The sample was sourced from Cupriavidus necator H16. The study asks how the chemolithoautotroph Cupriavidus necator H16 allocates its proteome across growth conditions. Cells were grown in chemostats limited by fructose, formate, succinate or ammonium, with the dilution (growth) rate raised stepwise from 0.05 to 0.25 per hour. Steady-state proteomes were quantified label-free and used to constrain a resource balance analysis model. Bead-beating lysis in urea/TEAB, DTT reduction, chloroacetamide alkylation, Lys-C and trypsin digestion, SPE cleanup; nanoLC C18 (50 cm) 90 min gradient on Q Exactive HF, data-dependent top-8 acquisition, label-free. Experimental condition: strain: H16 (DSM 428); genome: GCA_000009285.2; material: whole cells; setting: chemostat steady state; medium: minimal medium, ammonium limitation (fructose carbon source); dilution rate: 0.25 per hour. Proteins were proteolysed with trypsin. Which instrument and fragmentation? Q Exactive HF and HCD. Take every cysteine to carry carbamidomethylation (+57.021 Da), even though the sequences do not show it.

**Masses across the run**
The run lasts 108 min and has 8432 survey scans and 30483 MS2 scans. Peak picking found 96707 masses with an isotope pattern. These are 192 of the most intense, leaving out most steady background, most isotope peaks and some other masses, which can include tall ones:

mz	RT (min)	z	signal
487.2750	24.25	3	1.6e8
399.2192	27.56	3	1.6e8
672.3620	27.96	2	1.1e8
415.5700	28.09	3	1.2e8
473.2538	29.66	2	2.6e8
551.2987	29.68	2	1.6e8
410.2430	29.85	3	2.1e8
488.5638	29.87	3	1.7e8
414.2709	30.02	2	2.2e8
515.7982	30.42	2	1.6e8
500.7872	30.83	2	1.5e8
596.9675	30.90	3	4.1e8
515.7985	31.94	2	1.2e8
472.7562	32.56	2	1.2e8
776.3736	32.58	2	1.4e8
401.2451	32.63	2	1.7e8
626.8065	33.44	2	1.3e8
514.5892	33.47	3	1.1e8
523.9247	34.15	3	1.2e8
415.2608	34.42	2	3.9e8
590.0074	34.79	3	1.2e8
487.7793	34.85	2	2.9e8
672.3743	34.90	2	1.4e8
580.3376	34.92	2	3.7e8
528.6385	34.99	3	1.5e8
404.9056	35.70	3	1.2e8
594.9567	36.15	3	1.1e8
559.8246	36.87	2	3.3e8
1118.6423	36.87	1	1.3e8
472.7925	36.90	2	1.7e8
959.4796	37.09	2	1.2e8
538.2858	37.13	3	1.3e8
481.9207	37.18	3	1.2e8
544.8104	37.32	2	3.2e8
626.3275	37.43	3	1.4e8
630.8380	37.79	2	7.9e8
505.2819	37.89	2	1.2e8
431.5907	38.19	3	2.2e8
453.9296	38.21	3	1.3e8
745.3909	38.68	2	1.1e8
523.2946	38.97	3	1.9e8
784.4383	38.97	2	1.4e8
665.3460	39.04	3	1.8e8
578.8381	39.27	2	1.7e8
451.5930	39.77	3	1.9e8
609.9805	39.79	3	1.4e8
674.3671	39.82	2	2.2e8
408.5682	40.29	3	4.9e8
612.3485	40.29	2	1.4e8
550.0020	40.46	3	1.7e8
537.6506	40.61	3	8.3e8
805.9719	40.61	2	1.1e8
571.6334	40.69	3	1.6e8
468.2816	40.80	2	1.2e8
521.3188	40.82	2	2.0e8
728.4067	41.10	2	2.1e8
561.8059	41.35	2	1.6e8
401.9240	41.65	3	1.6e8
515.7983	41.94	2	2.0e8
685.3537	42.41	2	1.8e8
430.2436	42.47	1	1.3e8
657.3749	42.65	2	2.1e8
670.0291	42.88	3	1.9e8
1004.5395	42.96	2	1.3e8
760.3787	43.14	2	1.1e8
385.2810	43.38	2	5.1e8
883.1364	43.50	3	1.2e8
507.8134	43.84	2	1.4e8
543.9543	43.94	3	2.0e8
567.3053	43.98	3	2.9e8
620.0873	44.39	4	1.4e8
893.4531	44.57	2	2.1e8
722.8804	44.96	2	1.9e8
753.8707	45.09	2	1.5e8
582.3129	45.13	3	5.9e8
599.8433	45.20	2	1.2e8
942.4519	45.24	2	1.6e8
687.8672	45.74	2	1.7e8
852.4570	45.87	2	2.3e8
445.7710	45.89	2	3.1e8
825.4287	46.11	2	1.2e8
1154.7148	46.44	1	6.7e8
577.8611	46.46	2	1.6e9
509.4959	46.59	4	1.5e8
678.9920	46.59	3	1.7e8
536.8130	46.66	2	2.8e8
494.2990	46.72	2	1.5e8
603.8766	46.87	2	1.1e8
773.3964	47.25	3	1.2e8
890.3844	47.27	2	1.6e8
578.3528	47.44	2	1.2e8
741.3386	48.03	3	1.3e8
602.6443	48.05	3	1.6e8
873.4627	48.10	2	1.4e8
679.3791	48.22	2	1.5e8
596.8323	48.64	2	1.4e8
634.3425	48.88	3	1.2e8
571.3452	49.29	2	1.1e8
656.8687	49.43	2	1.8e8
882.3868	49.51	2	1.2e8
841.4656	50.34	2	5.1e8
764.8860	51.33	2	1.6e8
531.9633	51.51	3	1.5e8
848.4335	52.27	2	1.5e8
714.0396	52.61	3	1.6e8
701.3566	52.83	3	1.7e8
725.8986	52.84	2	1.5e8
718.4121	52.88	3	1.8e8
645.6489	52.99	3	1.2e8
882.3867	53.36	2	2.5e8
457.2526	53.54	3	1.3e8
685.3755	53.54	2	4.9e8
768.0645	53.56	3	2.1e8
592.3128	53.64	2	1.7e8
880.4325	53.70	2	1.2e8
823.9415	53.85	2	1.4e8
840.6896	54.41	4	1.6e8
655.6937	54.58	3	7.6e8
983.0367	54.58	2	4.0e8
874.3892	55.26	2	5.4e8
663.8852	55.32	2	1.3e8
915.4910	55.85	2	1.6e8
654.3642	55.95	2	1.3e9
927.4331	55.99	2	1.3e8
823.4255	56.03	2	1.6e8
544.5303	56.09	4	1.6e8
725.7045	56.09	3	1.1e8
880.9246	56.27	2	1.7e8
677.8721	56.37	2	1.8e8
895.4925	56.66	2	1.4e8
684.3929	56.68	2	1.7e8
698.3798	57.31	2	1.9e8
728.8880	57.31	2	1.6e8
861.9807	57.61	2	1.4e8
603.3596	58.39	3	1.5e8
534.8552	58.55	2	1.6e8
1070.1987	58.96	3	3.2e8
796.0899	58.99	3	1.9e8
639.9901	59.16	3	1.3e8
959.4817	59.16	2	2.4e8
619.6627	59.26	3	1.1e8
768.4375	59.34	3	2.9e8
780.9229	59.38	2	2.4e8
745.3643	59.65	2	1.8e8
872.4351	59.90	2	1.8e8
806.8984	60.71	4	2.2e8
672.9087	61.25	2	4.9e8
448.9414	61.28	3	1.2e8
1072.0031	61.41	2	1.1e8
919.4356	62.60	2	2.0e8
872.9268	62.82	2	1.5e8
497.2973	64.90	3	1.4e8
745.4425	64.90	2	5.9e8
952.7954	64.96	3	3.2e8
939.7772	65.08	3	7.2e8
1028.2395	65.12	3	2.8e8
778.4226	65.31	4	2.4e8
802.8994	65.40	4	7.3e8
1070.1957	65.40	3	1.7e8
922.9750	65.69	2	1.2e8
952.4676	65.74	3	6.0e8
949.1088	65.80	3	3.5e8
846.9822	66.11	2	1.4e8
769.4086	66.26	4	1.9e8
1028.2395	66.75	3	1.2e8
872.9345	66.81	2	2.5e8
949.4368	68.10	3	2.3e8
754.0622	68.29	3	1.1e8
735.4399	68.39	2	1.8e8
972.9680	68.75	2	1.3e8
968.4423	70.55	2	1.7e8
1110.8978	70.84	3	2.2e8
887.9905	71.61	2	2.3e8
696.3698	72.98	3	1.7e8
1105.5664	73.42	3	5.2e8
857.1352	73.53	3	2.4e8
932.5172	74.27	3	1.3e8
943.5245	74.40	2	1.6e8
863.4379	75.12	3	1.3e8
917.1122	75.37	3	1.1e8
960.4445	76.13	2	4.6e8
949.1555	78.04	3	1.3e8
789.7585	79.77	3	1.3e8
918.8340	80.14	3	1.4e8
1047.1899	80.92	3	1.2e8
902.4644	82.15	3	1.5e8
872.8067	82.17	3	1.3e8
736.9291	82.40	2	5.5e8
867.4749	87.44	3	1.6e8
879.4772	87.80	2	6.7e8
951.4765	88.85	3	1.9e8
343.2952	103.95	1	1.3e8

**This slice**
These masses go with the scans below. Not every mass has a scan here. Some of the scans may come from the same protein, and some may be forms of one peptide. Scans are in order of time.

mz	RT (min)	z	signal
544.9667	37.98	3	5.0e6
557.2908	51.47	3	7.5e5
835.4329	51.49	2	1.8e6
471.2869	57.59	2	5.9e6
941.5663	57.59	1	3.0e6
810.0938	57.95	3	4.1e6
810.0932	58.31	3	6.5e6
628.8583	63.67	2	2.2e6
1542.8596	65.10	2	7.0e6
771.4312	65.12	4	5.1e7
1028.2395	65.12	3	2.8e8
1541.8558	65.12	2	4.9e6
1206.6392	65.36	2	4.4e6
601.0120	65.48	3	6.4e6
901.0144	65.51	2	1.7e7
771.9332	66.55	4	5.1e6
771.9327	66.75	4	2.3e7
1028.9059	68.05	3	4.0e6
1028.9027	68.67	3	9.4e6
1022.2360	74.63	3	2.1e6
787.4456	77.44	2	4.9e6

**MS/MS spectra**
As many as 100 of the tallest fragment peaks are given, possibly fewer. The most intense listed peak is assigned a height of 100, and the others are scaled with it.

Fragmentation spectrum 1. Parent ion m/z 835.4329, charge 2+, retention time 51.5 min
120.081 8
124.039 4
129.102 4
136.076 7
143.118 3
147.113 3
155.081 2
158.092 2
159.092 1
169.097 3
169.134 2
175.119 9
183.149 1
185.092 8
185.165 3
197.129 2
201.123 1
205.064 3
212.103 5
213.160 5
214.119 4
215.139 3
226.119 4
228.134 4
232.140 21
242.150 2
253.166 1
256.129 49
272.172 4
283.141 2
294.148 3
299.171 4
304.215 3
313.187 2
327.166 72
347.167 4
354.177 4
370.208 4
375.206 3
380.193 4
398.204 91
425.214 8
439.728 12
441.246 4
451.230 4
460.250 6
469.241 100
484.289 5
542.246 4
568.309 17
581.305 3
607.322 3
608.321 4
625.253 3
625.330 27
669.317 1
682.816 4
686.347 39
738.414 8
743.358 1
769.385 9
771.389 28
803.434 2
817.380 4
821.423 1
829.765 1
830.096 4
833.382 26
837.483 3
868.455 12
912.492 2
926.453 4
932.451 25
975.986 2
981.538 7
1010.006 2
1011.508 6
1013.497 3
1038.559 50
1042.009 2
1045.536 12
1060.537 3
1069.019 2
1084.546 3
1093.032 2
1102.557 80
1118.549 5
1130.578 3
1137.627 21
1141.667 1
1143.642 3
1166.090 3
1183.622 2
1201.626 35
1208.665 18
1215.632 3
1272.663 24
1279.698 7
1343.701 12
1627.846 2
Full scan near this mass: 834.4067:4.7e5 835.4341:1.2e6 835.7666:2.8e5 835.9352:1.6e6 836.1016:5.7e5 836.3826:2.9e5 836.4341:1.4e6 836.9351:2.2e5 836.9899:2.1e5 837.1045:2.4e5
Rank 1: [+26.0157]-TGAAAAVGLVM[+15.9949]PELDGR - fairly high
Identified fragments: y1-NH3+ at 158.092, y1+ at 175.119, b2+ at 185.092, LV-CO internal at 185.165, LV internal at 213.160, AAA internal at 214.119, a3+ at 228.134, y2+ at 232.140, AAV internal at 242.150, b3+ at 256.129, a4+ at 299.171, AAAV internal at 313.187, b4+ at 327.166, y3+ at 347.167, a5+ at 370.208, b5-H2O+ at 380.193, b5+ at 398.204, a6+ at 441.246, b6-H2O+ at 451.230, y4+ at 460.250, b6+ at 469.241, b7+ at 568.309, b8-H2O+ at 607.322, b8+ at 625.330, y6-NH3+ at 669.317, y6+ at 686.347, b9+ at 738.414, y7-CH4SO+ at 769.385, prec-CH4SO++ at 803.434, y7+ at 833.382, b10+ at 837.483, y8-CH4SO+ at 868.455, y8+ at 932.451, y9-CH4SO+ at 981.538, y10-CH4SO+ at 1038.559, y9+ at 1045.536, y10-H2O+ at 1084.546, y10+ at 1102.557, y11-CH4SO+ at 1137.627, y11-H2O+ at 1183.622, y11+ at 1201.626, y12-CH4SO+ at 1208.665, y12+ at 1272.663, y13-CH4SO+ at 1279.698, y13+ at 1343.701

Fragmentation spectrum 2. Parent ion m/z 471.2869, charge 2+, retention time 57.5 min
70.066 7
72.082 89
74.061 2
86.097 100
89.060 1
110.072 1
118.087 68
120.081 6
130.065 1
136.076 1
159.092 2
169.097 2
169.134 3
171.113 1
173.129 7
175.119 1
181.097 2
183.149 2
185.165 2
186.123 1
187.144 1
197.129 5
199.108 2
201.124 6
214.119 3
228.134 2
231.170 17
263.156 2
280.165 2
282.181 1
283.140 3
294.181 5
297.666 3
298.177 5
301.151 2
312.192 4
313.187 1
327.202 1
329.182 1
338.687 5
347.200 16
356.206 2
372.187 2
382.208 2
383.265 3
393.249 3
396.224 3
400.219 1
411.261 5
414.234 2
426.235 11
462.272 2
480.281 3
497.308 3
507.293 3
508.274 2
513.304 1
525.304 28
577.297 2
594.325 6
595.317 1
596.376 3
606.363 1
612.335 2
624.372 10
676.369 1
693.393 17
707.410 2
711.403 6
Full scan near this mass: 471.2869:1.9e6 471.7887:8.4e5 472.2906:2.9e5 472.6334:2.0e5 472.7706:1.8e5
Rank 1: VPTINVSLV - high
Identified fragments: Imm-P at 70.066, Imm-V at 72.082, Imm-T at 74.061, Imm-L/I at 86.097, y1+ at 118.087, a2+ at 169.134, PT-CO internal at 171.113, SL-CO internal at 173.129, PT-H2O internal at 181.097, NV-CO internal at 186.123, b2+ at 197.129, PT internal at 199.108, SL internal at 201.124, NV internal at 214.119, IN internal at 228.134, y2+ at 231.170, b3-H2O+ at 280.165, NVS-H2O internal at 283.140, PTI-H2O internal at 294.181, b3+ at 298.177, NVS internal at 301.151, PTI internal at 312.192, INV internal at 327.202, TIN internal at 329.182, a4+ at 383.265, b4-H2O+ at 393.249, b4+ at 411.261, INVS internal at 414.234, PTIN internal at 426.235, a5+ at 497.308, b5-H2O+ at 507.293, b5-NH3+ at 508.274, y5-H2O+ at 513.304, b5+ at 525.304, a6+ at 596.376, b6-H2O+ at 606.363, PTINVS internal at 612.335, b6+ at 624.372, b7-H2O+ at 693.393, b7+ at 711.403

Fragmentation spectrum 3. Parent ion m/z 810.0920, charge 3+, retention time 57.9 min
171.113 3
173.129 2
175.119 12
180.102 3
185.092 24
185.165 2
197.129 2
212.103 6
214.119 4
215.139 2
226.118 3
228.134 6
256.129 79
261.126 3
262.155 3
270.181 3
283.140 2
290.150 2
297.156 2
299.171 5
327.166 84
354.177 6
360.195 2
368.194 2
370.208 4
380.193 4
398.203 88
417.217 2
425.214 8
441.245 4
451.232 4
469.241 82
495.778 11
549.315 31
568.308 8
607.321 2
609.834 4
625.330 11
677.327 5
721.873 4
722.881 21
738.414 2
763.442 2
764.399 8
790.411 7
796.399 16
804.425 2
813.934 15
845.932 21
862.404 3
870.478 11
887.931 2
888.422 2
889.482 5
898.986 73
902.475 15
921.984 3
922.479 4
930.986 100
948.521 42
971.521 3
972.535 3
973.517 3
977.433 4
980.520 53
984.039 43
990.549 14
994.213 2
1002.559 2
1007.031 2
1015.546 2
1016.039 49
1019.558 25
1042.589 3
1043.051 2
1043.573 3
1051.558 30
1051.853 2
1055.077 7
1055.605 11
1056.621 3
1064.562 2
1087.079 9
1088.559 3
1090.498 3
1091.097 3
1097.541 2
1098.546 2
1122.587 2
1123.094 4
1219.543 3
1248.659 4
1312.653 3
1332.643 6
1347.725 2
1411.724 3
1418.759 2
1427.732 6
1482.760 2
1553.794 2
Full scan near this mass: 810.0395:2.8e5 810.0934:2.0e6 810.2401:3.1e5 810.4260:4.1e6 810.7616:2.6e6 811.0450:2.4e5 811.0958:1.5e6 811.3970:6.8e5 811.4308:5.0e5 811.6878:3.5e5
Compared with scan 1, the neutral mass is about 758.40 Da heavier. Shared peaks include that scan's b3+, b4+, b5+, b6+, b7+, b8+, b9+ and y1+. Shifted by that mass: that scan's y2+ to 990.549 (y9+ here).
Rank 1: [+26.0157]-TGAAAAVGLVM[+15.9949]PELDGRLDGFAVR - fairly high
Identified fragments: AV internal at 171.113, y1+ at 175.119, b2+ at 185.092, AAA internal at 214.119, a3+ at 228.134, b3+ at 256.129, VGL internal at 270.181, a4+ at 299.171, b4+ at 327.166, LVM[+15.9949] internal at 360.195, a5+ at 370.208, b5-H2O+ at 380.193, b5+ at 398.203, GLVM[+15.9949] internal at 417.217, a6+ at 441.245, b6-H2O+ at 451.232, b6+ at 469.241, y9++ at 495.778, y5+ at 549.315, b7+ at 568.308, b8-H2O+ at 607.321, y11++ at 609.834, b8+ at 625.330, y13++ at 722.881, b9+ at 738.414, y14-CH4SO++ at 764.399, y14++ at 796.399, prec-NH3+++ at 804.425, y15-CH4SO++ at 813.934, y15++ at 845.932, y16-CH4SO++ at 870.478, y17-CH4SO++ at 898.986, y16++ at 902.475, y17-H2O++ at 921.984, y17-NH3++ at 922.479, y17++ at 930.986, y18-CH4SO++ at 948.521, y18-H2O++ at 971.521, y9-H2O+ at 972.535, y9-NH3+ at 973.517, y18++ at 980.520, y19-CH4SO++ at 984.039, y9+ at 990.549, y19-H2O++ at 1007.031, y19++ at 1016.039, y20-CH4SO++ at 1019.558, y20-NH3++ at 1043.051, y20++ at 1051.558, y21-CH4SO++ at 1055.077, y21++ at 1087.079, y22++ at 1122.587, y22++ iso1 at 1123.094, y13-NH3+ at 1427.732

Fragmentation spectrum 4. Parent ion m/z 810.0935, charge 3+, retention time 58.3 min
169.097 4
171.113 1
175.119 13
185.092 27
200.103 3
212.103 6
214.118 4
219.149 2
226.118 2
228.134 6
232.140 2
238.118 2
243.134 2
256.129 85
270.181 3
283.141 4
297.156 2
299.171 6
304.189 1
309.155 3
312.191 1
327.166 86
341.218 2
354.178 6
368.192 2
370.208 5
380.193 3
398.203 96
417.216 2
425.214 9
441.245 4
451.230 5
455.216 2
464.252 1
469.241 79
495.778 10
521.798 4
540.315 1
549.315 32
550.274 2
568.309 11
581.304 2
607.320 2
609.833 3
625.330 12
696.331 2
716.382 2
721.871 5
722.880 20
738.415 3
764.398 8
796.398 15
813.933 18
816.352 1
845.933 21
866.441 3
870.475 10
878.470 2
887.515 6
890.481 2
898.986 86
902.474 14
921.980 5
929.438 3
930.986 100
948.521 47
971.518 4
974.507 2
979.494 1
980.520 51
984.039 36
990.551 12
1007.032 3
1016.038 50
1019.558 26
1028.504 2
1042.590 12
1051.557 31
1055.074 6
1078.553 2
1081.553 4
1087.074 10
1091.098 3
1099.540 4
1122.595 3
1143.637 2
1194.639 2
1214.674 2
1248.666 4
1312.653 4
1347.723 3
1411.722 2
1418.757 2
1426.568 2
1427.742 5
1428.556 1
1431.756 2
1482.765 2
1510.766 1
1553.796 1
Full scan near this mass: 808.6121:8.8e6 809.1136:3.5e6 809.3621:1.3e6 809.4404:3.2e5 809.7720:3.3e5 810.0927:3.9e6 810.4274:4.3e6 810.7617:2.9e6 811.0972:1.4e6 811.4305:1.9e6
Same precursor as scan 3 and at about the same time. Recurring here: that scan's y15++, y16++, y17++, y18++, y19++, y20++, y21++ and y22++.
Rank 1: [+26.0157]-TGAAAAVGLVM[+15.9949]PELDGRLDGFAVR - fairly high
Identified fragments: AV internal at 171.113, y1+ at 175.119, b2+ at 185.092, GAA internal at 200.103, AAA internal at 214.118, a3+ at 228.134, b3-H2O+ at 238.118, EL internal at 243.134, b3+ at 256.129, VGL internal at 270.181, a4+ at 299.171, b4-H2O+ at 309.155, b4+ at 327.166, AVGL internal at 341.218, a5+ at 370.208, b5-H2O+ at 380.193, b5+ at 398.203, GLVM[+15.9949] internal at 417.216, a6+ at 441.245, b6-H2O+ at 451.230, PELD internal at 455.216, b6+ at 469.241, y9++ at 495.778, a7+ at 540.315, y5+ at 549.315, b7+ at 568.309, b8-H2O+ at 607.320, y11++ at 609.833, b8+ at 625.330, y13++ at 722.880, b9+ at 738.415, y14-CH4SO++ at 764.398, y14++ at 796.398, y15-CH4SO++ at 813.933, y15++ at 845.933, y16-CH4SO++ at 870.475, y17-CH4SO++ at 898.986, y16++ at 902.474, y17-H2O++ at 921.980, y17++ at 930.986, y18-CH4SO++ at 948.521, y18-H2O++ at 971.518, y18++ at 980.520, y19-CH4SO++ at 984.039, y9+ at 990.551, y19-H2O++ at 1007.032, y19++ at 1016.038, y20-CH4SO++ at 1019.558, y20++ at 1051.557, y21-CH4SO++ at 1055.074, y21-NH3++ at 1078.553, y21++ at 1087.074, y22++ at 1122.595, b16-CH4SO+ at 1431.756

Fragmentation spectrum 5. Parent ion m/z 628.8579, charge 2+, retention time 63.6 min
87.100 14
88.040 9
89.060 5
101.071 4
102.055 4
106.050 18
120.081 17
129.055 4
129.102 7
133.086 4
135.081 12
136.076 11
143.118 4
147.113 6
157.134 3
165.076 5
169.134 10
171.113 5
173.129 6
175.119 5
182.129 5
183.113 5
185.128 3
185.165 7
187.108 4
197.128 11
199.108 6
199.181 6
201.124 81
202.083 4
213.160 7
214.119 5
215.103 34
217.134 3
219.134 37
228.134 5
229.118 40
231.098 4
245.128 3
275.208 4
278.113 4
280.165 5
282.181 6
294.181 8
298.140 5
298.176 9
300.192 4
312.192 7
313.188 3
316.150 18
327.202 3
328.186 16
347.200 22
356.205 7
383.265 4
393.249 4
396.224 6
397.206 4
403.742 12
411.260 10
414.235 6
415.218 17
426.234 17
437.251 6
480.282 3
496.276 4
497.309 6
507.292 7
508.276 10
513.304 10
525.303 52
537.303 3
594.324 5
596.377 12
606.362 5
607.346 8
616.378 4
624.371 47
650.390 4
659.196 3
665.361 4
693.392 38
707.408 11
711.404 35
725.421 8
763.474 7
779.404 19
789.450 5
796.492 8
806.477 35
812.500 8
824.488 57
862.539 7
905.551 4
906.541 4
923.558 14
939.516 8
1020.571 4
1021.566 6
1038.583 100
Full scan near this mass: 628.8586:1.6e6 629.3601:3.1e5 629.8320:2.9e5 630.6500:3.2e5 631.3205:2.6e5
Relative to scan 2, this peptide measures about 315.14 Da heavier. Recurring here: scan 2's b2+, b3+, b4+, b5+, b6+ and b7+.
Rank 1: VPTINVSLVDLS - high
Identified fragments: y1-H2O+ at 88.040, y1+ at 106.050, a2+ at 169.134, PT-CO internal at 171.113, LV-CO internal at 185.165, VS internal at 187.108, b2+ at 197.128, PT internal at 199.108, y2-H2O+ at 201.124, LV internal at 213.160, NV internal at 214.119, VD internal at 215.103, y2+ at 219.134, IN internal at 228.134, DL internal at 229.118, b3-H2O+ at 280.165, VSL-H2O internal at 282.181, PTI-H2O internal at 294.181, b3+ at 298.176, VSL internal at 300.192, PTI internal at 312.192, y3-H2O+ at 316.150, INV internal at 327.202, LVD internal at 328.186, a4+ at 383.265, b4-H2O+ at 393.249, b4+ at 411.260, INVS internal at 414.235, y4-H2O+ at 415.218, PTIN internal at 426.234, a5+ at 497.309, b5-H2O+ at 507.292, b5-NH3+ at 508.276, b5+ at 525.303, a6+ at 596.377, b6-H2O+ at 606.362, b6-NH3+ at 607.346, b6+ at 624.371, b7-H2O+ at 693.392, b7+ at 711.404, a8+ at 796.492, b8-H2O+ at 806.477, b8+ at 824.488, b9-H2O+ at 905.551, b9+ at 923.558, b10-H2O+ at 1020.571, b10-NH3+ at 1021.566, b10+ at 1038.583

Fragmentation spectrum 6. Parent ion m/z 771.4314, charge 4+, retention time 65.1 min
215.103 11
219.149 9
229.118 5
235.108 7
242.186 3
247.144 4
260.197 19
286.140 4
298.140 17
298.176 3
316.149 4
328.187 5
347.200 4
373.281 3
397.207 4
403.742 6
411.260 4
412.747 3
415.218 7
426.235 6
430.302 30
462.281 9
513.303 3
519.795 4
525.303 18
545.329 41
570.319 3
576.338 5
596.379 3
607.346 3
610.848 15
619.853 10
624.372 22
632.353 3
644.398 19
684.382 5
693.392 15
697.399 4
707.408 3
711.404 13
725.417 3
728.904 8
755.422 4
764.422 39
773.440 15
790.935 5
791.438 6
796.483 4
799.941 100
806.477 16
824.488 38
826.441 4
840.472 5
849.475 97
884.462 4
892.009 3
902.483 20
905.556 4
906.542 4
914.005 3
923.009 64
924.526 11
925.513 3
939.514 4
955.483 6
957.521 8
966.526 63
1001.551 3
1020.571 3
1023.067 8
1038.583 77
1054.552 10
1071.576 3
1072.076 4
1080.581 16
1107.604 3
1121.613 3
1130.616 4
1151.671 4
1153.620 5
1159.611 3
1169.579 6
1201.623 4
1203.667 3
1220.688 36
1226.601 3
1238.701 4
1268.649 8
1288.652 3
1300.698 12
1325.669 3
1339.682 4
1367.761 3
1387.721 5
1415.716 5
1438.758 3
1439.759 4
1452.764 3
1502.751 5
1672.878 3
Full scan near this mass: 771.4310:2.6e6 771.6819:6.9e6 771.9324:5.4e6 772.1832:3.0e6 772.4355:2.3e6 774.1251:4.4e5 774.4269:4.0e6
Compared with scan 5, the neutral mass is about 1826.00 Da heavier. The peaks in common include that scan's b3+, b4+, b5+, b6+, b7+, b8+ and b10+.
Rank 1: VPTINVSLVDLSFVAARPTTVEEVN[+0.9840]GILK - fairly high or PVTINVSLVDLSFVAARPTTVEEVN[+0.9840]GILK - very low
Identified fragments for the first candidate: VD internal at 215.103, FV-CO internal at 219.149, DL internal at 229.118, SF internal at 235.108, y2-H2O+ at 242.186, FV internal at 247.144, y2+ at 260.197, N[+0.9840]GI internal at 286.140, DLS-H2O internal at 298.140, b3+ at 298.176, DLS internal at 316.149, LVD internal at 328.187, y3+ at 373.281, b4+ at 411.260, SLVD internal at 415.218, PTIN internal at 426.235, y4+ at 430.302, b5+ at 525.303, y5+ at 545.329, a6+ at 596.379, b6-NH3+ at 607.346, b6+ at 624.372, y6+ at 644.398, b7-H2O+ at 693.392, b7+ at 711.404, y13++ at 728.904, y14++ at 764.422, y7+ at 773.440, y15-H2O++ at 790.935, y22+++ at 791.438, y15++ at 799.941, b8-H2O+ at 806.477, b8+ at 824.488, y16-H2O++ at 840.472, y16++ at 849.475, b17++ at 892.009, y8+ at 902.483, y17-H2O++ at 914.005, y17++ at 923.009, y18-H2O++ at 957.521, y18++ at 966.526, y9+ at 1001.551, b10-H2O+ at 1020.571, y19++ at 1023.067, b10+ at 1038.583, y20-H2O++ at 1071.576, y20-NH3++ at 1072.076, y20++ at 1080.581, b11+ at 1151.671, b12-H2O+ at 1220.688, b12+ at 1238.701, y12+ at 1300.698, b13-H2O+ at 1367.761

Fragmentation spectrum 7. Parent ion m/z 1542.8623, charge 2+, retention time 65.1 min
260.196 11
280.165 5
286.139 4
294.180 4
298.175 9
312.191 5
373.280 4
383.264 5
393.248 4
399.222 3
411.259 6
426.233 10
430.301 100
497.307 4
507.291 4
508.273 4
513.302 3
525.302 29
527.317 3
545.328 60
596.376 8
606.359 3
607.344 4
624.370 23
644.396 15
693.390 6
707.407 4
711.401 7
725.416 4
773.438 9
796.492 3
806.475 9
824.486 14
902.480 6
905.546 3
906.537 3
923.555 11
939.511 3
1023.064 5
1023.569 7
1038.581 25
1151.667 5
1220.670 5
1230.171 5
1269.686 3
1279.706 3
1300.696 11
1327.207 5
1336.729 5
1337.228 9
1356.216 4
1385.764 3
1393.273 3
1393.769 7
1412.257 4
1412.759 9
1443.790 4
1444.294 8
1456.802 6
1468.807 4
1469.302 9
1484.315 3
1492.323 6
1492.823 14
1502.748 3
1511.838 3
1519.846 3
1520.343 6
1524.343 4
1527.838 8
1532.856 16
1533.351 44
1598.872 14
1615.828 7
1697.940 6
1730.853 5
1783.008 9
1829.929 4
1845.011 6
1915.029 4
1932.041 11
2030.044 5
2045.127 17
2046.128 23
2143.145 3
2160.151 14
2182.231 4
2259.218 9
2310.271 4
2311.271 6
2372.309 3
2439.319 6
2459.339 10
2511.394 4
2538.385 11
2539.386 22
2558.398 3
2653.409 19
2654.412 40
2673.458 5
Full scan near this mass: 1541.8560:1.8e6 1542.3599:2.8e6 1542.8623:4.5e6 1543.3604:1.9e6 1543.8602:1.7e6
Rank 1: VPTINVSLVDLSFVAARPTTVEEVN[+0.9840]GILK via the M+2 peak - fairly high
Identified fragments: y2+ at 260.196, b3-H2O+ at 280.165, N[+0.9840]GI internal at 286.139, PTI-H2O internal at 294.180, b3+ at 298.175, PTI internal at 312.191, y3+ at 373.280, a4+ at 383.264, b4-H2O+ at 393.248, PTTV internal at 399.222, b4+ at 411.259, PTIN internal at 426.233, y4+ at 430.301, a5+ at 497.307, b5-H2O+ at 507.291, b5-NH3+ at 508.273, b5+ at 525.302, y5+ at 545.328, a6+ at 596.376, b6-H2O+ at 606.359, b6-NH3+ at 607.344, b6+ at 624.370, y6+ at 644.396, b7-H2O+ at 693.390, b7+ at 711.401, y7+ at 773.438, a8+ at 796.492, b8-H2O+ at 806.475, b8+ at 824.486, y8+ at 902.480, b9-H2O+ at 905.546, b9+ at 923.555, y19++ at 1023.064, y19++ iso1 at 1023.569, b10+ at 1038.581, b11+ at 1151.667, y23++ at 1230.171, b24++ at 1269.686, y24++ at 1279.706, y12+ at 1300.696, b25++ at 1327.207, y25++ at 1336.729, y25++ iso1 at 1337.228, b13+ at 1385.764, y26++ at 1393.273, y26++ iso1 at 1393.769, b27++ at 1412.257, b27++ iso1 at 1412.759, y27++ at 1443.790, y27++ iso1 at 1444.294, y13+ at 1456.802, b28++ at 1468.807, b28++ iso1 at 1469.302, y28++ at 1492.323, y28++ iso1 at 1492.823, y14+ at 1527.838, prec-H2O++ at 1532.856, prec-NH3++ at 1533.351, y15+ at 1598.872, y16+ at 1697.940, b17+ at 1783.008, y17+ at 1845.011, y18-NH3+ at 1915.029, y18+ at 1932.041, y19+ at 2045.127, y19+ iso1 at 2046.128, y20+ at 2160.151, y21+ at 2259.218, b22+ at 2310.271, b22+ iso1 at 2311.271, y22+ at 2372.309, b23+ at 2439.319, y23+ at 2459.339, b24+ at 2538.385, b24+ iso1 at 2539.386, y24+ at 2558.398, b25+ at 2653.409, b25+ iso1 at 2654.412

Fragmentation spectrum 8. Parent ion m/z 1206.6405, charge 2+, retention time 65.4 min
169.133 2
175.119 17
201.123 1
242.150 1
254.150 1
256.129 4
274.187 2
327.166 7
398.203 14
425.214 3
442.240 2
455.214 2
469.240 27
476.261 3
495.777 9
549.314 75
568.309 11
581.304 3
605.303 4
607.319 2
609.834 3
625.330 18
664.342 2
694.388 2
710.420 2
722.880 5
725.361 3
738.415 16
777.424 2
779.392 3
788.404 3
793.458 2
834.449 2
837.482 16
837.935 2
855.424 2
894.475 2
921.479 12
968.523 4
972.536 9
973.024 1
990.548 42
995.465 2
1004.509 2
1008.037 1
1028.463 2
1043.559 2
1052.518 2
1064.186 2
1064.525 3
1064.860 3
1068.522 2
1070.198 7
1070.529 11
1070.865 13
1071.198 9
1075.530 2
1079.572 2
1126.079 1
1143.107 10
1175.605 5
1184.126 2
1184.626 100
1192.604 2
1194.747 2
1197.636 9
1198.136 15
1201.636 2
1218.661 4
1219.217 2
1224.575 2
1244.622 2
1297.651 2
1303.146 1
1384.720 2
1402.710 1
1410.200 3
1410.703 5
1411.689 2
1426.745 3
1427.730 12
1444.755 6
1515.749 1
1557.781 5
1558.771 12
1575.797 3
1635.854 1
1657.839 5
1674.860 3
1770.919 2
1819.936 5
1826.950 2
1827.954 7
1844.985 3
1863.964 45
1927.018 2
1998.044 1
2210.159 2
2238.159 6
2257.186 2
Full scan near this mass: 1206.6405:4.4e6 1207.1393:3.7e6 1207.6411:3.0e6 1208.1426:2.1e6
Compared with scan 3, this peptide measures about 15.99 Da lighter. Recurring here: scan 3's b6+, b7+, b8+, b9+, y1+, y5+, y9+ and y13++. Shifted by that mass, divided by the ion's charge: that scan's y14++ to 788.404, y15++ to 837.935, y16++ to 894.475, y19++ to 1008.037, y20++ to 1043.559.
Rank 1: [+26.0157]-TGAAAAVGLVMPELDGRLDGFAVR - fairly high
Identified fragments: y1+ at 175.119, AAV internal at 242.150, b3+ at 256.129, y2+ at 274.187, b4+ at 327.166, b5+ at 398.203, LDGR internal at 442.240, PELD internal at 455.214, b6+ at 469.240, y5+ at 549.314, b7+ at 568.309, b8-H2O+ at 607.319, b8+ at 625.330, y6+ at 664.342, a9+ at 710.420, y13++ at 722.880, b9+ at 738.415, y7+ at 777.424, y14-H2O++ at 779.392, y14++ at 788.404, b10+ at 837.482, y15++ at 837.935, y16++ at 894.475, b11+ at 968.523, y9+ at 990.548, y19++ at 1008.037, y20++ at 1043.559, y23++ at 1143.107, prec-H2O++ at 1197.636, prec-NH3++ at 1198.136, y11-NH3+ at 1201.636, y11+ at 1218.661, y13-H2O+ at 1426.745, y13-NH3+ at 1427.730, y13+ at 1444.755, y14-H2O+ at 1557.781, y14-NH3+ at 1558.771, y14+ at 1575.797, b17+ at 1635.854, y15-NH3+ at 1657.839, y15+ at 1674.860, y16-NH3+ at 1770.919, y17-H2O+ at 1826.950, y17-NH3+ at 1827.954, b19+ at 1863.964, y18-NH3+ at 1927.018, y19-NH3+ at 1998.044, y22-H2O+ at 2210.159, b23+ at 2238.159

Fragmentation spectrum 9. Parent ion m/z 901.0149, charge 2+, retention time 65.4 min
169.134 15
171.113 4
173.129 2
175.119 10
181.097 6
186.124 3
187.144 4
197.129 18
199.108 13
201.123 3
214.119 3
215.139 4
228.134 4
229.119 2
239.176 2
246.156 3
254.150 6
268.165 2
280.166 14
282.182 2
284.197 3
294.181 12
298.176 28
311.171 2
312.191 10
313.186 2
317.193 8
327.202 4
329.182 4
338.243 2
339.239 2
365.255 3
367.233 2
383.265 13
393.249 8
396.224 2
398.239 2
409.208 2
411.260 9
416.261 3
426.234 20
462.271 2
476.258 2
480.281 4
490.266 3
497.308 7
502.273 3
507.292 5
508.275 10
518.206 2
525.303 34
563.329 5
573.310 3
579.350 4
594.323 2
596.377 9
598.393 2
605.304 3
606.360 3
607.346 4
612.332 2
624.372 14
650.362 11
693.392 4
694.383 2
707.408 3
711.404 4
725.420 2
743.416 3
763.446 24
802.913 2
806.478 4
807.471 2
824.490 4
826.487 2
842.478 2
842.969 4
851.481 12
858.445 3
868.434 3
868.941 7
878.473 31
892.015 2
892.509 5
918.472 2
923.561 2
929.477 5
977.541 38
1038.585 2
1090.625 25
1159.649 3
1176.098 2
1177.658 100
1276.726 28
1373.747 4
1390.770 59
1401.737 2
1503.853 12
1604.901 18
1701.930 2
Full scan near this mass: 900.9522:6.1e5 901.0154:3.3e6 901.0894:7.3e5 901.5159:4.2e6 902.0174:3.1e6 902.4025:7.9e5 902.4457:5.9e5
Relative to scan 5, this peptide measures about 544.31 Da heavier. Recurring here: that scan's b3+, b4+, b5+, b6+, b7+, b8+, b9+ and b10+. Moved by the same mass: scan 5's y1+ to 650.362 (y6+ here), y2+ to 763.446 (y7+ here).
Rank 1: VPTINVSLVDLSFVAAR - high
Identified fragments: a2+ at 169.134, VA internal at 171.113, SL-CO internal at 173.129, y1+ at 175.119, PT-H2O internal at 181.097, NV-CO internal at 186.124, TI-CO internal at 187.144, b2+ at 197.129, PT internal at 199.108, SL internal at 201.123, NV internal at 214.119, TI internal at 215.139, IN internal at 228.134, DL internal at 229.119, y2+ at 246.156, b3-H2O+ at 280.166, PTI-H2O internal at 294.181, b3+ at 298.176, TIN-H2O internal at 311.171, PTI internal at 312.191, y3+ at 317.193, INV internal at 327.202, TIN internal at 329.182, a4+ at 383.265, b4-H2O+ at 393.249, b4+ at 411.260, y4+ at 416.261, PTIN internal at 426.234, a5+ at 497.308, b5-H2O+ at 507.292, b5-NH3+ at 508.275, b5+ at 525.303, y5+ at 563.329, a6+ at 596.377, b6-H2O+ at 606.360, b6-NH3+ at 607.346, PTINVS internal at 612.332, b6+ at 624.372, y6+ at 650.362, b7-H2O+ at 693.392, b7-NH3+ at 694.383, b7+ at 711.404, y7+ at 763.446, b8-H2O+ at 806.478, b8+ at 824.490, y16-H2O++ at 842.478, y16-NH3++ at 842.969, y16++ at 851.481, y8+ at 878.473, prec-H2O++ at 892.015, prec-NH3++ at 892.509, b9+ at 923.561, y9+ at 977.541, b10+ at 1038.585, y10+ at 1090.625, y11-H2O+ at 1159.649, y11+ at 1177.658, y12+ at 1276.726, y13-NH3+ at 1373.747, y13+ at 1390.770, y14+ at 1503.853, y15+ at 1604.901

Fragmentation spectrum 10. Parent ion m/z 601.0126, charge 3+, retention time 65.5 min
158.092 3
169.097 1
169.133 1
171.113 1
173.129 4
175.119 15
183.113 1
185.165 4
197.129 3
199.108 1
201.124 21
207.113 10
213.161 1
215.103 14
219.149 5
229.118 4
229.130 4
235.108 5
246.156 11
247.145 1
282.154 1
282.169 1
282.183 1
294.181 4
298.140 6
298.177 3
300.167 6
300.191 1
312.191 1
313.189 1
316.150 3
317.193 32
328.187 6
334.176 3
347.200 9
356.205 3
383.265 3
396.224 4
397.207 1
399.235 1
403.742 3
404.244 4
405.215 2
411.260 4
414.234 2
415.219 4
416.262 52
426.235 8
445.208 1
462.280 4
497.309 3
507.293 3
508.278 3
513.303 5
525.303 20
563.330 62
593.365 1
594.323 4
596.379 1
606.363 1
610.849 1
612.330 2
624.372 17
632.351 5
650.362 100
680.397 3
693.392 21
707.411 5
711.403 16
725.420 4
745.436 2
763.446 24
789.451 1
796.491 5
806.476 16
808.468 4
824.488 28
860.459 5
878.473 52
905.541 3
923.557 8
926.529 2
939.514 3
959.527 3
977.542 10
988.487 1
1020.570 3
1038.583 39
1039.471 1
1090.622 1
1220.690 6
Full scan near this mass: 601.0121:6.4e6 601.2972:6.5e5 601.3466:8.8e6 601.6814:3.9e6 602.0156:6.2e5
Same neutral mass as scan 9, at another charge and at about the same time. Shared peaks include that scan's y3+, y4+, y5+, y6+, y7+, y8+, y9+ and y10+.
Rank 1: VPTINVSLVDLSFVAAR - high
Identified fragments: y1-NH3+ at 158.092, a2+ at 169.133, VA internal at 171.113, SL-CO internal at 173.129, y1+ at 175.119, SL-H2O internal at 183.113, LV-CO internal at 185.165, b2+ at 197.129, PT internal at 199.108, SL internal at 201.124, SF-CO internal at 207.113, LV internal at 213.161, VD internal at 215.103, FV-CO internal at 219.149, DL internal at 229.118, y2-NH3+ at 229.130, SF internal at 235.108, y2+ at 246.156, FV internal at 247.145, y5++ at 282.169, VSL-H2O internal at 282.183, PTI-H2O internal at 294.181, DLS-H2O internal at 298.140, b3+ at 298.177, y3-NH3+ at 300.167, VSL internal at 300.191, PTI internal at 312.191, DLS internal at 316.150, y3+ at 317.193, LVD internal at 328.187, SFV internal at 334.176, a4+ at 383.265, y4-NH3+ at 399.235, SFVA internal at 405.215, b4+ at 411.260, INVS internal at 414.234, SLVD internal at 415.219, y4+ at 416.262, PTIN internal at 426.235, a5+ at 497.309, b5-H2O+ at 507.293, b5-NH3+ at 508.278, b5+ at 525.303, y5+ at 563.330, a6+ at 596.379, b6-H2O+ at 606.363, b6+ at 624.372, y6-H2O+ at 632.351, y6+ at 650.362, b7-H2O+ at 693.392, b7+ at 711.403, y7-H2O+ at 745.436, y7+ at 763.446, a8+ at 796.491, b8-H2O+ at 806.476, b8+ at 824.488, y8-H2O+ at 860.459, y8+ at 878.473, b9-H2O+ at 905.541, b9+ at 923.557, y9-H2O+ at 959.527, y9+ at 977.542, b10-H2O+ at 1020.570, b10+ at 1038.583, y10+ at 1090.622, b12-H2O+ at 1220.690

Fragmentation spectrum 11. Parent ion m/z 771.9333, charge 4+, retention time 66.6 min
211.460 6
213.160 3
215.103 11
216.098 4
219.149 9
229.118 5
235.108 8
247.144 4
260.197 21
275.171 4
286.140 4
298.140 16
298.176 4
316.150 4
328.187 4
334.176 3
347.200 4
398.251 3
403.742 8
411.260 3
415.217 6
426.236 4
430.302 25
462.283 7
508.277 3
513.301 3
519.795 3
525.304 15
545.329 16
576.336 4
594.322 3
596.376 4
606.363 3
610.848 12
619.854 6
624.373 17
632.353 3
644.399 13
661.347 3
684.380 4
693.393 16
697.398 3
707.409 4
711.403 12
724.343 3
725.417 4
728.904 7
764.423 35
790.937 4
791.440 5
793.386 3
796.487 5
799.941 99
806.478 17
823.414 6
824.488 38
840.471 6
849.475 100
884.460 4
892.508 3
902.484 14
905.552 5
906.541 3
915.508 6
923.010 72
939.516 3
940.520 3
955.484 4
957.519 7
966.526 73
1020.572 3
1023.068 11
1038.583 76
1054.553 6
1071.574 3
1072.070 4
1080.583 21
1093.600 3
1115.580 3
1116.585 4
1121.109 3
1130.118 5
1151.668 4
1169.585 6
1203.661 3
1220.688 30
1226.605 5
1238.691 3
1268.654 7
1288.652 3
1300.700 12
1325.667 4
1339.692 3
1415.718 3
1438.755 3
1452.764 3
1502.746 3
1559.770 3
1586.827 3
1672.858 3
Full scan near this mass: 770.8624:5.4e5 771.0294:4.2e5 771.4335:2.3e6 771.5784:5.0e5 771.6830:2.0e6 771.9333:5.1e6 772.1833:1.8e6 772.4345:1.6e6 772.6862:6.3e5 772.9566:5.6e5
Rank 1: VPTINVSLVDLSFVAARPTTVEEVN[+0.9840]GILK via the M+2 peak - fairly high
Identified fragments: LV internal at 213.160, VD internal at 215.103, FV-CO internal at 219.149, DL internal at 229.118, SF internal at 235.108, FV internal at 247.144, y2+ at 260.197, N[+0.9840]GI internal at 286.140, DLS-H2O internal at 298.140, b3+ at 298.176, DLS internal at 316.150, LVD internal at 328.187, SFV internal at 334.176, VAAR internal at 398.251, b4+ at 411.260, SLVD internal at 415.217, PTIN internal at 426.236, y4+ at 430.302, b5-NH3+ at 508.277, b5+ at 525.304, y5+ at 545.329, a6+ at 596.376, b6-H2O+ at 606.363, b6+ at 624.373, y6+ at 644.399, b7-H2O+ at 693.393, b7+ at 711.403, y13++ at 728.904, y14++ at 764.423, y15-H2O++ at 790.937, y22+++ at 791.440, y15++ at 799.941, b8-H2O+ at 806.478, b8+ at 824.488, y16-H2O++ at 840.471, y16++ at 849.475, y8+ at 902.484, b9-H2O+ at 905.552, y17++ at 923.010, y18-H2O++ at 957.519, y18++ at 966.526, b10-H2O+ at 1020.572, y19++ at 1023.068, b10+ at 1038.583, y20-H2O++ at 1071.574, y20-NH3++ at 1072.070, y20++ at 1080.583, y21-H2O++ at 1121.109, y21++ at 1130.118, b11+ at 1151.668, b12-H2O+ at 1220.688, b12+ at 1238.691, y12+ at 1300.700

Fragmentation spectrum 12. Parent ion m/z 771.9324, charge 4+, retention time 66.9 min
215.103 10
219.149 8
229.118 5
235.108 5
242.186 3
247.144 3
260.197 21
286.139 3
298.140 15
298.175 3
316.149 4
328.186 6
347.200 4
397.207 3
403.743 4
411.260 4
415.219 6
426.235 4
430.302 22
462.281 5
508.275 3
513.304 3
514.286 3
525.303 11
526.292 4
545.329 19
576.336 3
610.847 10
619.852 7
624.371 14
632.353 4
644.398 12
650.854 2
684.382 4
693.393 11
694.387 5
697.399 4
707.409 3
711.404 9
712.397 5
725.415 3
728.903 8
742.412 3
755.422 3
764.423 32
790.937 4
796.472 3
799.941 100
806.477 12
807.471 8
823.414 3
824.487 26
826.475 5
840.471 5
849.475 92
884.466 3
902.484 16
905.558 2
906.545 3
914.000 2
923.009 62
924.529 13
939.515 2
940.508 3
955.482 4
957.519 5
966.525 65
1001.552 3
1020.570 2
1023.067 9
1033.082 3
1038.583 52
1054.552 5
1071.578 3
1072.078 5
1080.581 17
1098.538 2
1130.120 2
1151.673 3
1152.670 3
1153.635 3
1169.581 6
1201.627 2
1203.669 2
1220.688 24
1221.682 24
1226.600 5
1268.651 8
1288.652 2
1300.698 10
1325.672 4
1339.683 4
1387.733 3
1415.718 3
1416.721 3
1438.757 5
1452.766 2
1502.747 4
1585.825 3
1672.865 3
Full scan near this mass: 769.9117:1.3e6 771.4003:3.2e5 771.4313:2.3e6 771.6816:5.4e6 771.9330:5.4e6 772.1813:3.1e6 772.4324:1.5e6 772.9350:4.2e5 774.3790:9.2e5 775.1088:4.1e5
Rank 1: VPTINVSLVDLSFVAARPTTVEEVN[+0.9840]GILK via the M+2 peak - fairly high
Identified fragments: VD internal at 215.103, FV-CO internal at 219.149, DL internal at 229.118, SF internal at 235.108, y2-H2O+ at 242.186, FV internal at 247.144, y2+ at 260.197, N[+0.9840]GI internal at 286.139, DLS-H2O internal at 298.140, b3+ at 298.175, DLS internal at 316.149, LVD internal at 328.186, b4+ at 411.260, SLVD internal at 415.219, PTIN internal at 426.235, y4+ at 430.302, b5-NH3+ at 508.275, b5+ at 525.303, y5+ at 545.329, b6+ at 624.371, y6+ at 644.398, y12++ at 650.854, b7-H2O+ at 693.393, b7+ at 711.404, y13++ at 728.903, y14++ at 764.423, y15-H2O++ at 790.937, y15++ at 799.941, b8-H2O+ at 806.477, b8+ at 824.487, y16-H2O++ at 840.471, y16++ at 849.475, y8-H2O+ at 884.466, y8+ at 902.484, y17-H2O++ at 914.000, y17++ at 923.009, y18-H2O++ at 957.519, y18++ at 966.525, y9+ at 1001.552, b10-H2O+ at 1020.570, y19++ at 1023.067, b10+ at 1038.583, y20-H2O++ at 1071.578, y20-H2O++ iso1 at 1072.078, y20++ at 1080.581, y21++ at 1130.120, b11+ at 1151.673, b11+ iso1 at 1152.670, b12-H2O+ at 1220.688, b12-NH3+ at 1221.682, y12+ at 1300.698

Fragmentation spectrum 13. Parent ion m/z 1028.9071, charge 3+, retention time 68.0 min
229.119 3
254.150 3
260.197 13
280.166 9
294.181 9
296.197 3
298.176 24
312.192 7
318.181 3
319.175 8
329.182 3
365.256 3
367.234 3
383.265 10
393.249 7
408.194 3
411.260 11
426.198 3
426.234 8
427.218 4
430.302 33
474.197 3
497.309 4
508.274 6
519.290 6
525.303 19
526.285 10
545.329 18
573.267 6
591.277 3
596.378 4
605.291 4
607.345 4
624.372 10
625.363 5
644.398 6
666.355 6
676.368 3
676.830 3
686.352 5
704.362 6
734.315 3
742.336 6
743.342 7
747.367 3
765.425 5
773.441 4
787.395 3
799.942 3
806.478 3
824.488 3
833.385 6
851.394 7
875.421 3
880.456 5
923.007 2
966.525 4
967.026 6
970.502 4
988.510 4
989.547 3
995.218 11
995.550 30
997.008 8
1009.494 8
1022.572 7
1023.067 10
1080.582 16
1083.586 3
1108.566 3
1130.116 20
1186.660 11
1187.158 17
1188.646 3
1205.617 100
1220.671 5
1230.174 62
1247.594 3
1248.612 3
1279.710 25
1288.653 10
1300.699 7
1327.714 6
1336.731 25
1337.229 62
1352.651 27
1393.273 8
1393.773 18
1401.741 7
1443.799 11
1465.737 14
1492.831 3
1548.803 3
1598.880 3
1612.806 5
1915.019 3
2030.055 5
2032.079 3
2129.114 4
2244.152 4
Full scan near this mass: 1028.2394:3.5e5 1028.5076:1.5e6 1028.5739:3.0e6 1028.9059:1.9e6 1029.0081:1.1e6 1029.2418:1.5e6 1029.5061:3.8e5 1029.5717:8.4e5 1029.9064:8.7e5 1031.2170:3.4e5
Rank 1: VPTINVSLVDLSFVAARPTTVEEVN[+0.9840]GILK via the M+2 peak - fairly high
Identified fragments: DL internal at 229.119, y2+ at 260.197, b3-H2O+ at 280.166, PTI-H2O internal at 294.181, b3+ at 298.176, PTI internal at 312.192, FVA internal at 318.181, TIN internal at 329.182, a4+ at 383.265, b4-H2O+ at 393.249, b4+ at 411.260, PTIN internal at 426.234, y4+ at 430.302, a5+ at 497.309, b5-NH3+ at 508.274, b5+ at 525.303, y5+ at 545.329, a6+ at 596.378, b6-NH3+ at 607.345, b6+ at 624.372, y6+ at 644.398, y7+ at 773.441, y15++ at 799.942, b8-H2O+ at 806.478, b8+ at 824.488, y17++ at 923.007, y18++ at 966.525, y18++ iso1 at 967.026, y28+++ at 995.218, y28+++ iso1 at 995.550, prec-NH3+++ at 1022.572, y19++ at 1023.067, y20++ at 1080.582, y21++ at 1130.116, y22++ at 1186.660, y22++ iso1 at 1187.158, y23++ at 1230.174, y24++ at 1279.710, y12+ at 1300.699, y25-H2O++ at 1327.714, y25++ at 1336.731, y25++ iso1 at 1337.229, y26++ at 1393.273, y26++ iso1 at 1393.773, y27++ at 1443.799, y15+ at 1598.880, y18-NH3+ at 1915.019

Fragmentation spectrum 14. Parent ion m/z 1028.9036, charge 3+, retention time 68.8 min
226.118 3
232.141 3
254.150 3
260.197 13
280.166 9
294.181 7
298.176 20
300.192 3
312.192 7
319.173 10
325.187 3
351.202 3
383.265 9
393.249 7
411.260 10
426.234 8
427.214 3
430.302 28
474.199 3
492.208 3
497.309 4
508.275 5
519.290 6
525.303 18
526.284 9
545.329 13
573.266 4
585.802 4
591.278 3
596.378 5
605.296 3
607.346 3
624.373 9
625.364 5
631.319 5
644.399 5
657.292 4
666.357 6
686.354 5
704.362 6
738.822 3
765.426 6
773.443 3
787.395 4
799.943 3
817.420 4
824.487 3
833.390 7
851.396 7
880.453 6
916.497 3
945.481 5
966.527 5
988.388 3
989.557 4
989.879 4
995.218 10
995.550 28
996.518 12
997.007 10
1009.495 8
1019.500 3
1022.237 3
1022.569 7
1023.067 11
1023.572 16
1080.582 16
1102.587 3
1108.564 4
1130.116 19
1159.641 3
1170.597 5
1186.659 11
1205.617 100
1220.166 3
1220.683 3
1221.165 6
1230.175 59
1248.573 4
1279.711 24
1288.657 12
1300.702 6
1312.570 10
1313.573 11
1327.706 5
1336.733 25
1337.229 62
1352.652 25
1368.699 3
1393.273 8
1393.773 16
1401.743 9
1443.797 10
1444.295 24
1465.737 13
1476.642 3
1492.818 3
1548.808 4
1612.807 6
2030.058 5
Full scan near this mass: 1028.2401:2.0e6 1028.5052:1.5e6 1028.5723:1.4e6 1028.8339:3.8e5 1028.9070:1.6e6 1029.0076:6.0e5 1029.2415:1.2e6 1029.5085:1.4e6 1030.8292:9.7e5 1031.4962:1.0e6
Rank 1: VPTINVSLVDLSFVAARPTTVEEVN[+0.9840]GILK via the M+2 peak - fairly high
Identified fragments: y2+ at 260.197, b3-H2O+ at 280.166, PTI-H2O internal at 294.181, b3+ at 298.176, VSL internal at 300.192, PTI internal at 312.192, a4+ at 383.265, b4-H2O+ at 393.249, b4+ at 411.260, PTIN internal at 426.234, y4+ at 430.302, a5+ at 497.309, b5-NH3+ at 508.275, b5+ at 525.303, y5+ at 545.329, a6+ at 596.378, b6-NH3+ at 607.346, b6+ at 624.373, y6+ at 644.399, y7+ at 773.443, y15++ at 799.943, b8+ at 824.487, y18++ at 966.527, y28+++ at 995.218, y28+++ iso1 at 995.550, prec-H2O+++ at 1022.237, prec-NH3+++ at 1022.569, y19++ at 1023.067, y19++ iso1 at 1023.572, y20++ at 1080.582, y21++ at 1130.116, y22++ at 1186.659, b23++ at 1220.166, b12-H2O+ at 1220.683, y23-H2O++ at 1221.165, y23++ at 1230.175, y24++ at 1279.711, y12+ at 1300.702, y25++ at 1336.733, y25++ iso1 at 1337.229, y26++ at 1393.273, y26++ iso1 at 1393.773, y27++ at 1443.797, y27++ iso1 at 1444.295

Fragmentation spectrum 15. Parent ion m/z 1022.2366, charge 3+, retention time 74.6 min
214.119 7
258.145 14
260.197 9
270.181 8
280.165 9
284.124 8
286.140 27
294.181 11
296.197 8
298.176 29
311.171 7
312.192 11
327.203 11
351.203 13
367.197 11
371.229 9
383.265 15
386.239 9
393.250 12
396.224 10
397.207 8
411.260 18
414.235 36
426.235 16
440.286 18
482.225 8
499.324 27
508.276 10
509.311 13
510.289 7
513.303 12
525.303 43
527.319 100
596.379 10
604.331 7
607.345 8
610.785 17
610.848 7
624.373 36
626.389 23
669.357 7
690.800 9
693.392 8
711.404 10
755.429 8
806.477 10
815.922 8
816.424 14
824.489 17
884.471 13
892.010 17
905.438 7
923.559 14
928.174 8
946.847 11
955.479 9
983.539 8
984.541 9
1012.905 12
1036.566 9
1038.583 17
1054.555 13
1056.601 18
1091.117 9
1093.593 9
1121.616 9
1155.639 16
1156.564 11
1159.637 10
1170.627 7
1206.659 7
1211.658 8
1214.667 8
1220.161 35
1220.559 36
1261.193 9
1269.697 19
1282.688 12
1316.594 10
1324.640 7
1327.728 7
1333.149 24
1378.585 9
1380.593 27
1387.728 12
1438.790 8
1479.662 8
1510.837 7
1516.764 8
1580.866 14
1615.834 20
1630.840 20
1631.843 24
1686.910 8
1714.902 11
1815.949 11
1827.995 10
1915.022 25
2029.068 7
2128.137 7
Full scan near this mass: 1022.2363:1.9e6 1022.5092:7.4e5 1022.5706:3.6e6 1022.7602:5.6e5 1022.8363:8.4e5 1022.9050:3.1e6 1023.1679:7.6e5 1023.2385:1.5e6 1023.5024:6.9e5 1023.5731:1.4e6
Compared with scan 6, this peptide measures about 18.01 Da lighter. Shared peaks include scan 6's b4+, b5+, b6+, b7+, b8+, b10+, b17++ and y2+. Shifted by that mass: scan 6's y5+ to 527.319, y6+ to 626.389, y7+ to 755.429, y8+ to 884.471, y9+ to 983.539.
Rank 1: VPTINVSLVDLSFVAARPTTVEEVN[-17.0265]GILK - low or PVTINVSLVDLSFVAARPTTVEEVN[-17.0265]GILK - very low
Identified fragments for the first candidate: NV internal at 214.119, y2+ at 260.197, a3+ at 270.181, b3-H2O+ at 280.165, PTI-H2O internal at 294.181, b3+ at 298.176, PTI internal at 312.192, INV internal at 327.203, VN[-17.0265]GI internal at 367.197, a4+ at 383.265, b4-H2O+ at 393.250, b4+ at 411.260, INVS internal at 414.235, PTIN internal at 426.235, b5-NH3+ at 508.276, y5-NH3+ at 510.289, b5+ at 525.303, y5+ at 527.319, a6+ at 596.379, b6-NH3+ at 607.345, b6+ at 624.373, y6+ at 626.389, b7-H2O+ at 693.392, b7+ at 711.404, y7+ at 755.429, b8-H2O+ at 806.477, b8+ at 824.489, y8+ at 884.471, b17++ at 892.010, b9+ at 923.559, y9+ at 983.539, y9+ iso1 at 984.541, b10+ at 1038.583, b21++ at 1091.117, b22++ at 1155.639, b23-NH3++ at 1211.658, b23++ at 1220.161, b24-NH3++ at 1261.193, b24++ at 1269.697, y12+ at 1282.688, y25++ at 1327.728, y13+ at 1438.790, y15+ at 1580.866

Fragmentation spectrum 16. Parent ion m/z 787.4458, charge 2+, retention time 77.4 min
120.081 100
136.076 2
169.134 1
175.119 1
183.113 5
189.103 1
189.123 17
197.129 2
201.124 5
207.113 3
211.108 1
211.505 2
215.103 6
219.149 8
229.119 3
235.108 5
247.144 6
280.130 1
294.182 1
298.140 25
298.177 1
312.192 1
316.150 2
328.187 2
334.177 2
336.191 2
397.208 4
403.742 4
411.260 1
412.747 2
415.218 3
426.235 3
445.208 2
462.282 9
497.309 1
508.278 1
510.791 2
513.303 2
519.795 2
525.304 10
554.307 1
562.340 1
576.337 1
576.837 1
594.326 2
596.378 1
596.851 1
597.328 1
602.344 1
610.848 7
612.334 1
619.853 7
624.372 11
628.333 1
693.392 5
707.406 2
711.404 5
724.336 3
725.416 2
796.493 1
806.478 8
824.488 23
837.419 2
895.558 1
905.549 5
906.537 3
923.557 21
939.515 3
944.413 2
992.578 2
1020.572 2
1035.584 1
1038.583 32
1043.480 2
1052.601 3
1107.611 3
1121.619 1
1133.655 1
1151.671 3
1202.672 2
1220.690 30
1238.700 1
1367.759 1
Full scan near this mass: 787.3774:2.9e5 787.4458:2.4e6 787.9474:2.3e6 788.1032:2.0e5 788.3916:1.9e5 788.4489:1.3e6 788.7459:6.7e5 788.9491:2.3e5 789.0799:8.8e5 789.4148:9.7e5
Relative to scan 9, the neutral mass is about 227.14 Da lighter. Recurring here: that scan's b3+, b4+, b5+, b6+, b7+, b8+, b9+ and b10+. Moved by the same mass: scan 9's y4+ to 189.123 (y2+ here), y5+ to 336.191 (y3+ here).
Rank 1: VPTINVSLVDLSFVA - fairly high or PVTINVSLVDLSFVA - very low
Identified fragments for the first candidate: Imm-F at 120.081, a2+ at 169.134, SL-H2O internal at 183.113, y2+ at 189.123, b2+ at 197.129, SL internal at 201.124, SF-CO internal at 207.113, VD internal at 215.103, FV-CO internal at 219.149, DL internal at 229.119, SF internal at 235.108, FV internal at 247.144, PTI-H2O internal at 294.182, DLS-H2O internal at 298.140, b3+ at 298.177, PTI internal at 312.192, DLS internal at 316.150, LVD internal at 328.187, SFV internal at 334.177, y3+ at 336.191, b4+ at 411.260, SLVD internal at 415.218, PTIN internal at 426.235, a5+ at 497.309, b5-NH3+ at 508.278, b5+ at 525.304, a6+ at 596.378, PTINVS internal at 612.334, b6+ at 624.372, b7-H2O+ at 693.392, b7+ at 711.404, a8+ at 796.493, b8-H2O+ at 806.478, b8+ at 824.488, a9+ at 895.558, b9-H2O+ at 905.549, b9-NH3+ at 906.537, b9+ at 923.557, b10-H2O+ at 1020.572, b10+ at 1038.583, b11-H2O+ at 1133.655, b11+ at 1151.671, b12-H2O+ at 1220.690, b12+ at 1238.700, b13-H2O+ at 1367.759

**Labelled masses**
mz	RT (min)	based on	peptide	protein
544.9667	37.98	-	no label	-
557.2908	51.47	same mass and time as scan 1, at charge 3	[+26.0157]-TGAAAAVGLVM[+15.9949]PELDGR	cbbGC (or a close relative)
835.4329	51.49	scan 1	[+26.0157]-TGAAAAVGLVM[+15.9949]PELDGR	cbbGC (or a close relative)
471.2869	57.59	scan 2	VPTINVSLV	cbbGC (or a close relative)
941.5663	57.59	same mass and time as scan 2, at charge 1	VPTINVSLV	cbbGC (or a close relative)
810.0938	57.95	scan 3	[+26.0157]-TGAAAAVGLVM[+15.9949]PELDGRLDGFAVR	cbbGC (or a close relative)
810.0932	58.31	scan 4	[+26.0157]-TGAAAAVGLVM[+15.9949]PELDGRLDGFAVR	cbbGC (or a close relative)
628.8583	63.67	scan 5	VPTINVSLVDLS	cbbGC (or a close relative)
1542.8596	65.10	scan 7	VPTINVSLVDLSFVAARPTTVEEVN[+0.9840]GILK via the M+2 peak	cbbGC (or a close relative)
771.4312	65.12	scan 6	VPTINVSLVDLSFVAARPTTVEEVN[+0.9840]GILK	cbbGC (or a close relative)
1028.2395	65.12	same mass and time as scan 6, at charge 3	VPTINVSLVDLSFVAARPTTVEEVN[+0.9840]GILK	cbbGC (or a close relative)
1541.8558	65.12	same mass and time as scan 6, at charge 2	VPTINVSLVDLSFVAARPTTVEEVN[+0.9840]GILK	cbbGC (or a close relative)
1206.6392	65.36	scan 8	[+26.0157]-TGAAAAVGLVMPELDGRLDGFAVR	cbbGC (or a close relative)
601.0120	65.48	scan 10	VPTINVSLVDLSFVAAR	cbbGC (or a close relative)
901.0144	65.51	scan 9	VPTINVSLVDLSFVAAR	cbbGC (or a close relative)
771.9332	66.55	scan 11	VPTINVSLVDLSFVAARPTTVEEVN[+0.9840]GILK via the M+2 peak	cbbGC (or a close relative)
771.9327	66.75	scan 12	VPTINVSLVDLSFVAARPTTVEEVN[+0.9840]GILK via the M+2 peak	cbbGC (or a close relative)
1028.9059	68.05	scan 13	VPTINVSLVDLSFVAARPTTVEEVN[+0.9840]GILK via the M+2 peak	cbbGC (or a close relative)
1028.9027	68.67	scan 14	VPTINVSLVDLSFVAARPTTVEEVN[+0.9840]GILK via the M+2 peak	cbbGC (or a close relative)
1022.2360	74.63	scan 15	VPTINVSLVDLSFVAARPTTVEEVN[-17.0265]GILK (uncertain)	cbbGC (or a close relative), if the peptide is right
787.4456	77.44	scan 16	VPTINVSLVDLSFVA	cbbGC (or a close relative)

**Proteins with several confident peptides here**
- Scans 1, 2, 3, 4, 5, 6, 7, 8, 9, 10, 11, 12, 13, 14 and 16: 7 peptides of Glyceraldehyde-3-phosphate dehydrogenase, chromosomal (cbbGC, P50321). These scans cover residues 213-265 of its 336 residues. Each could also come from a close relative. Scan 15 may belong here too.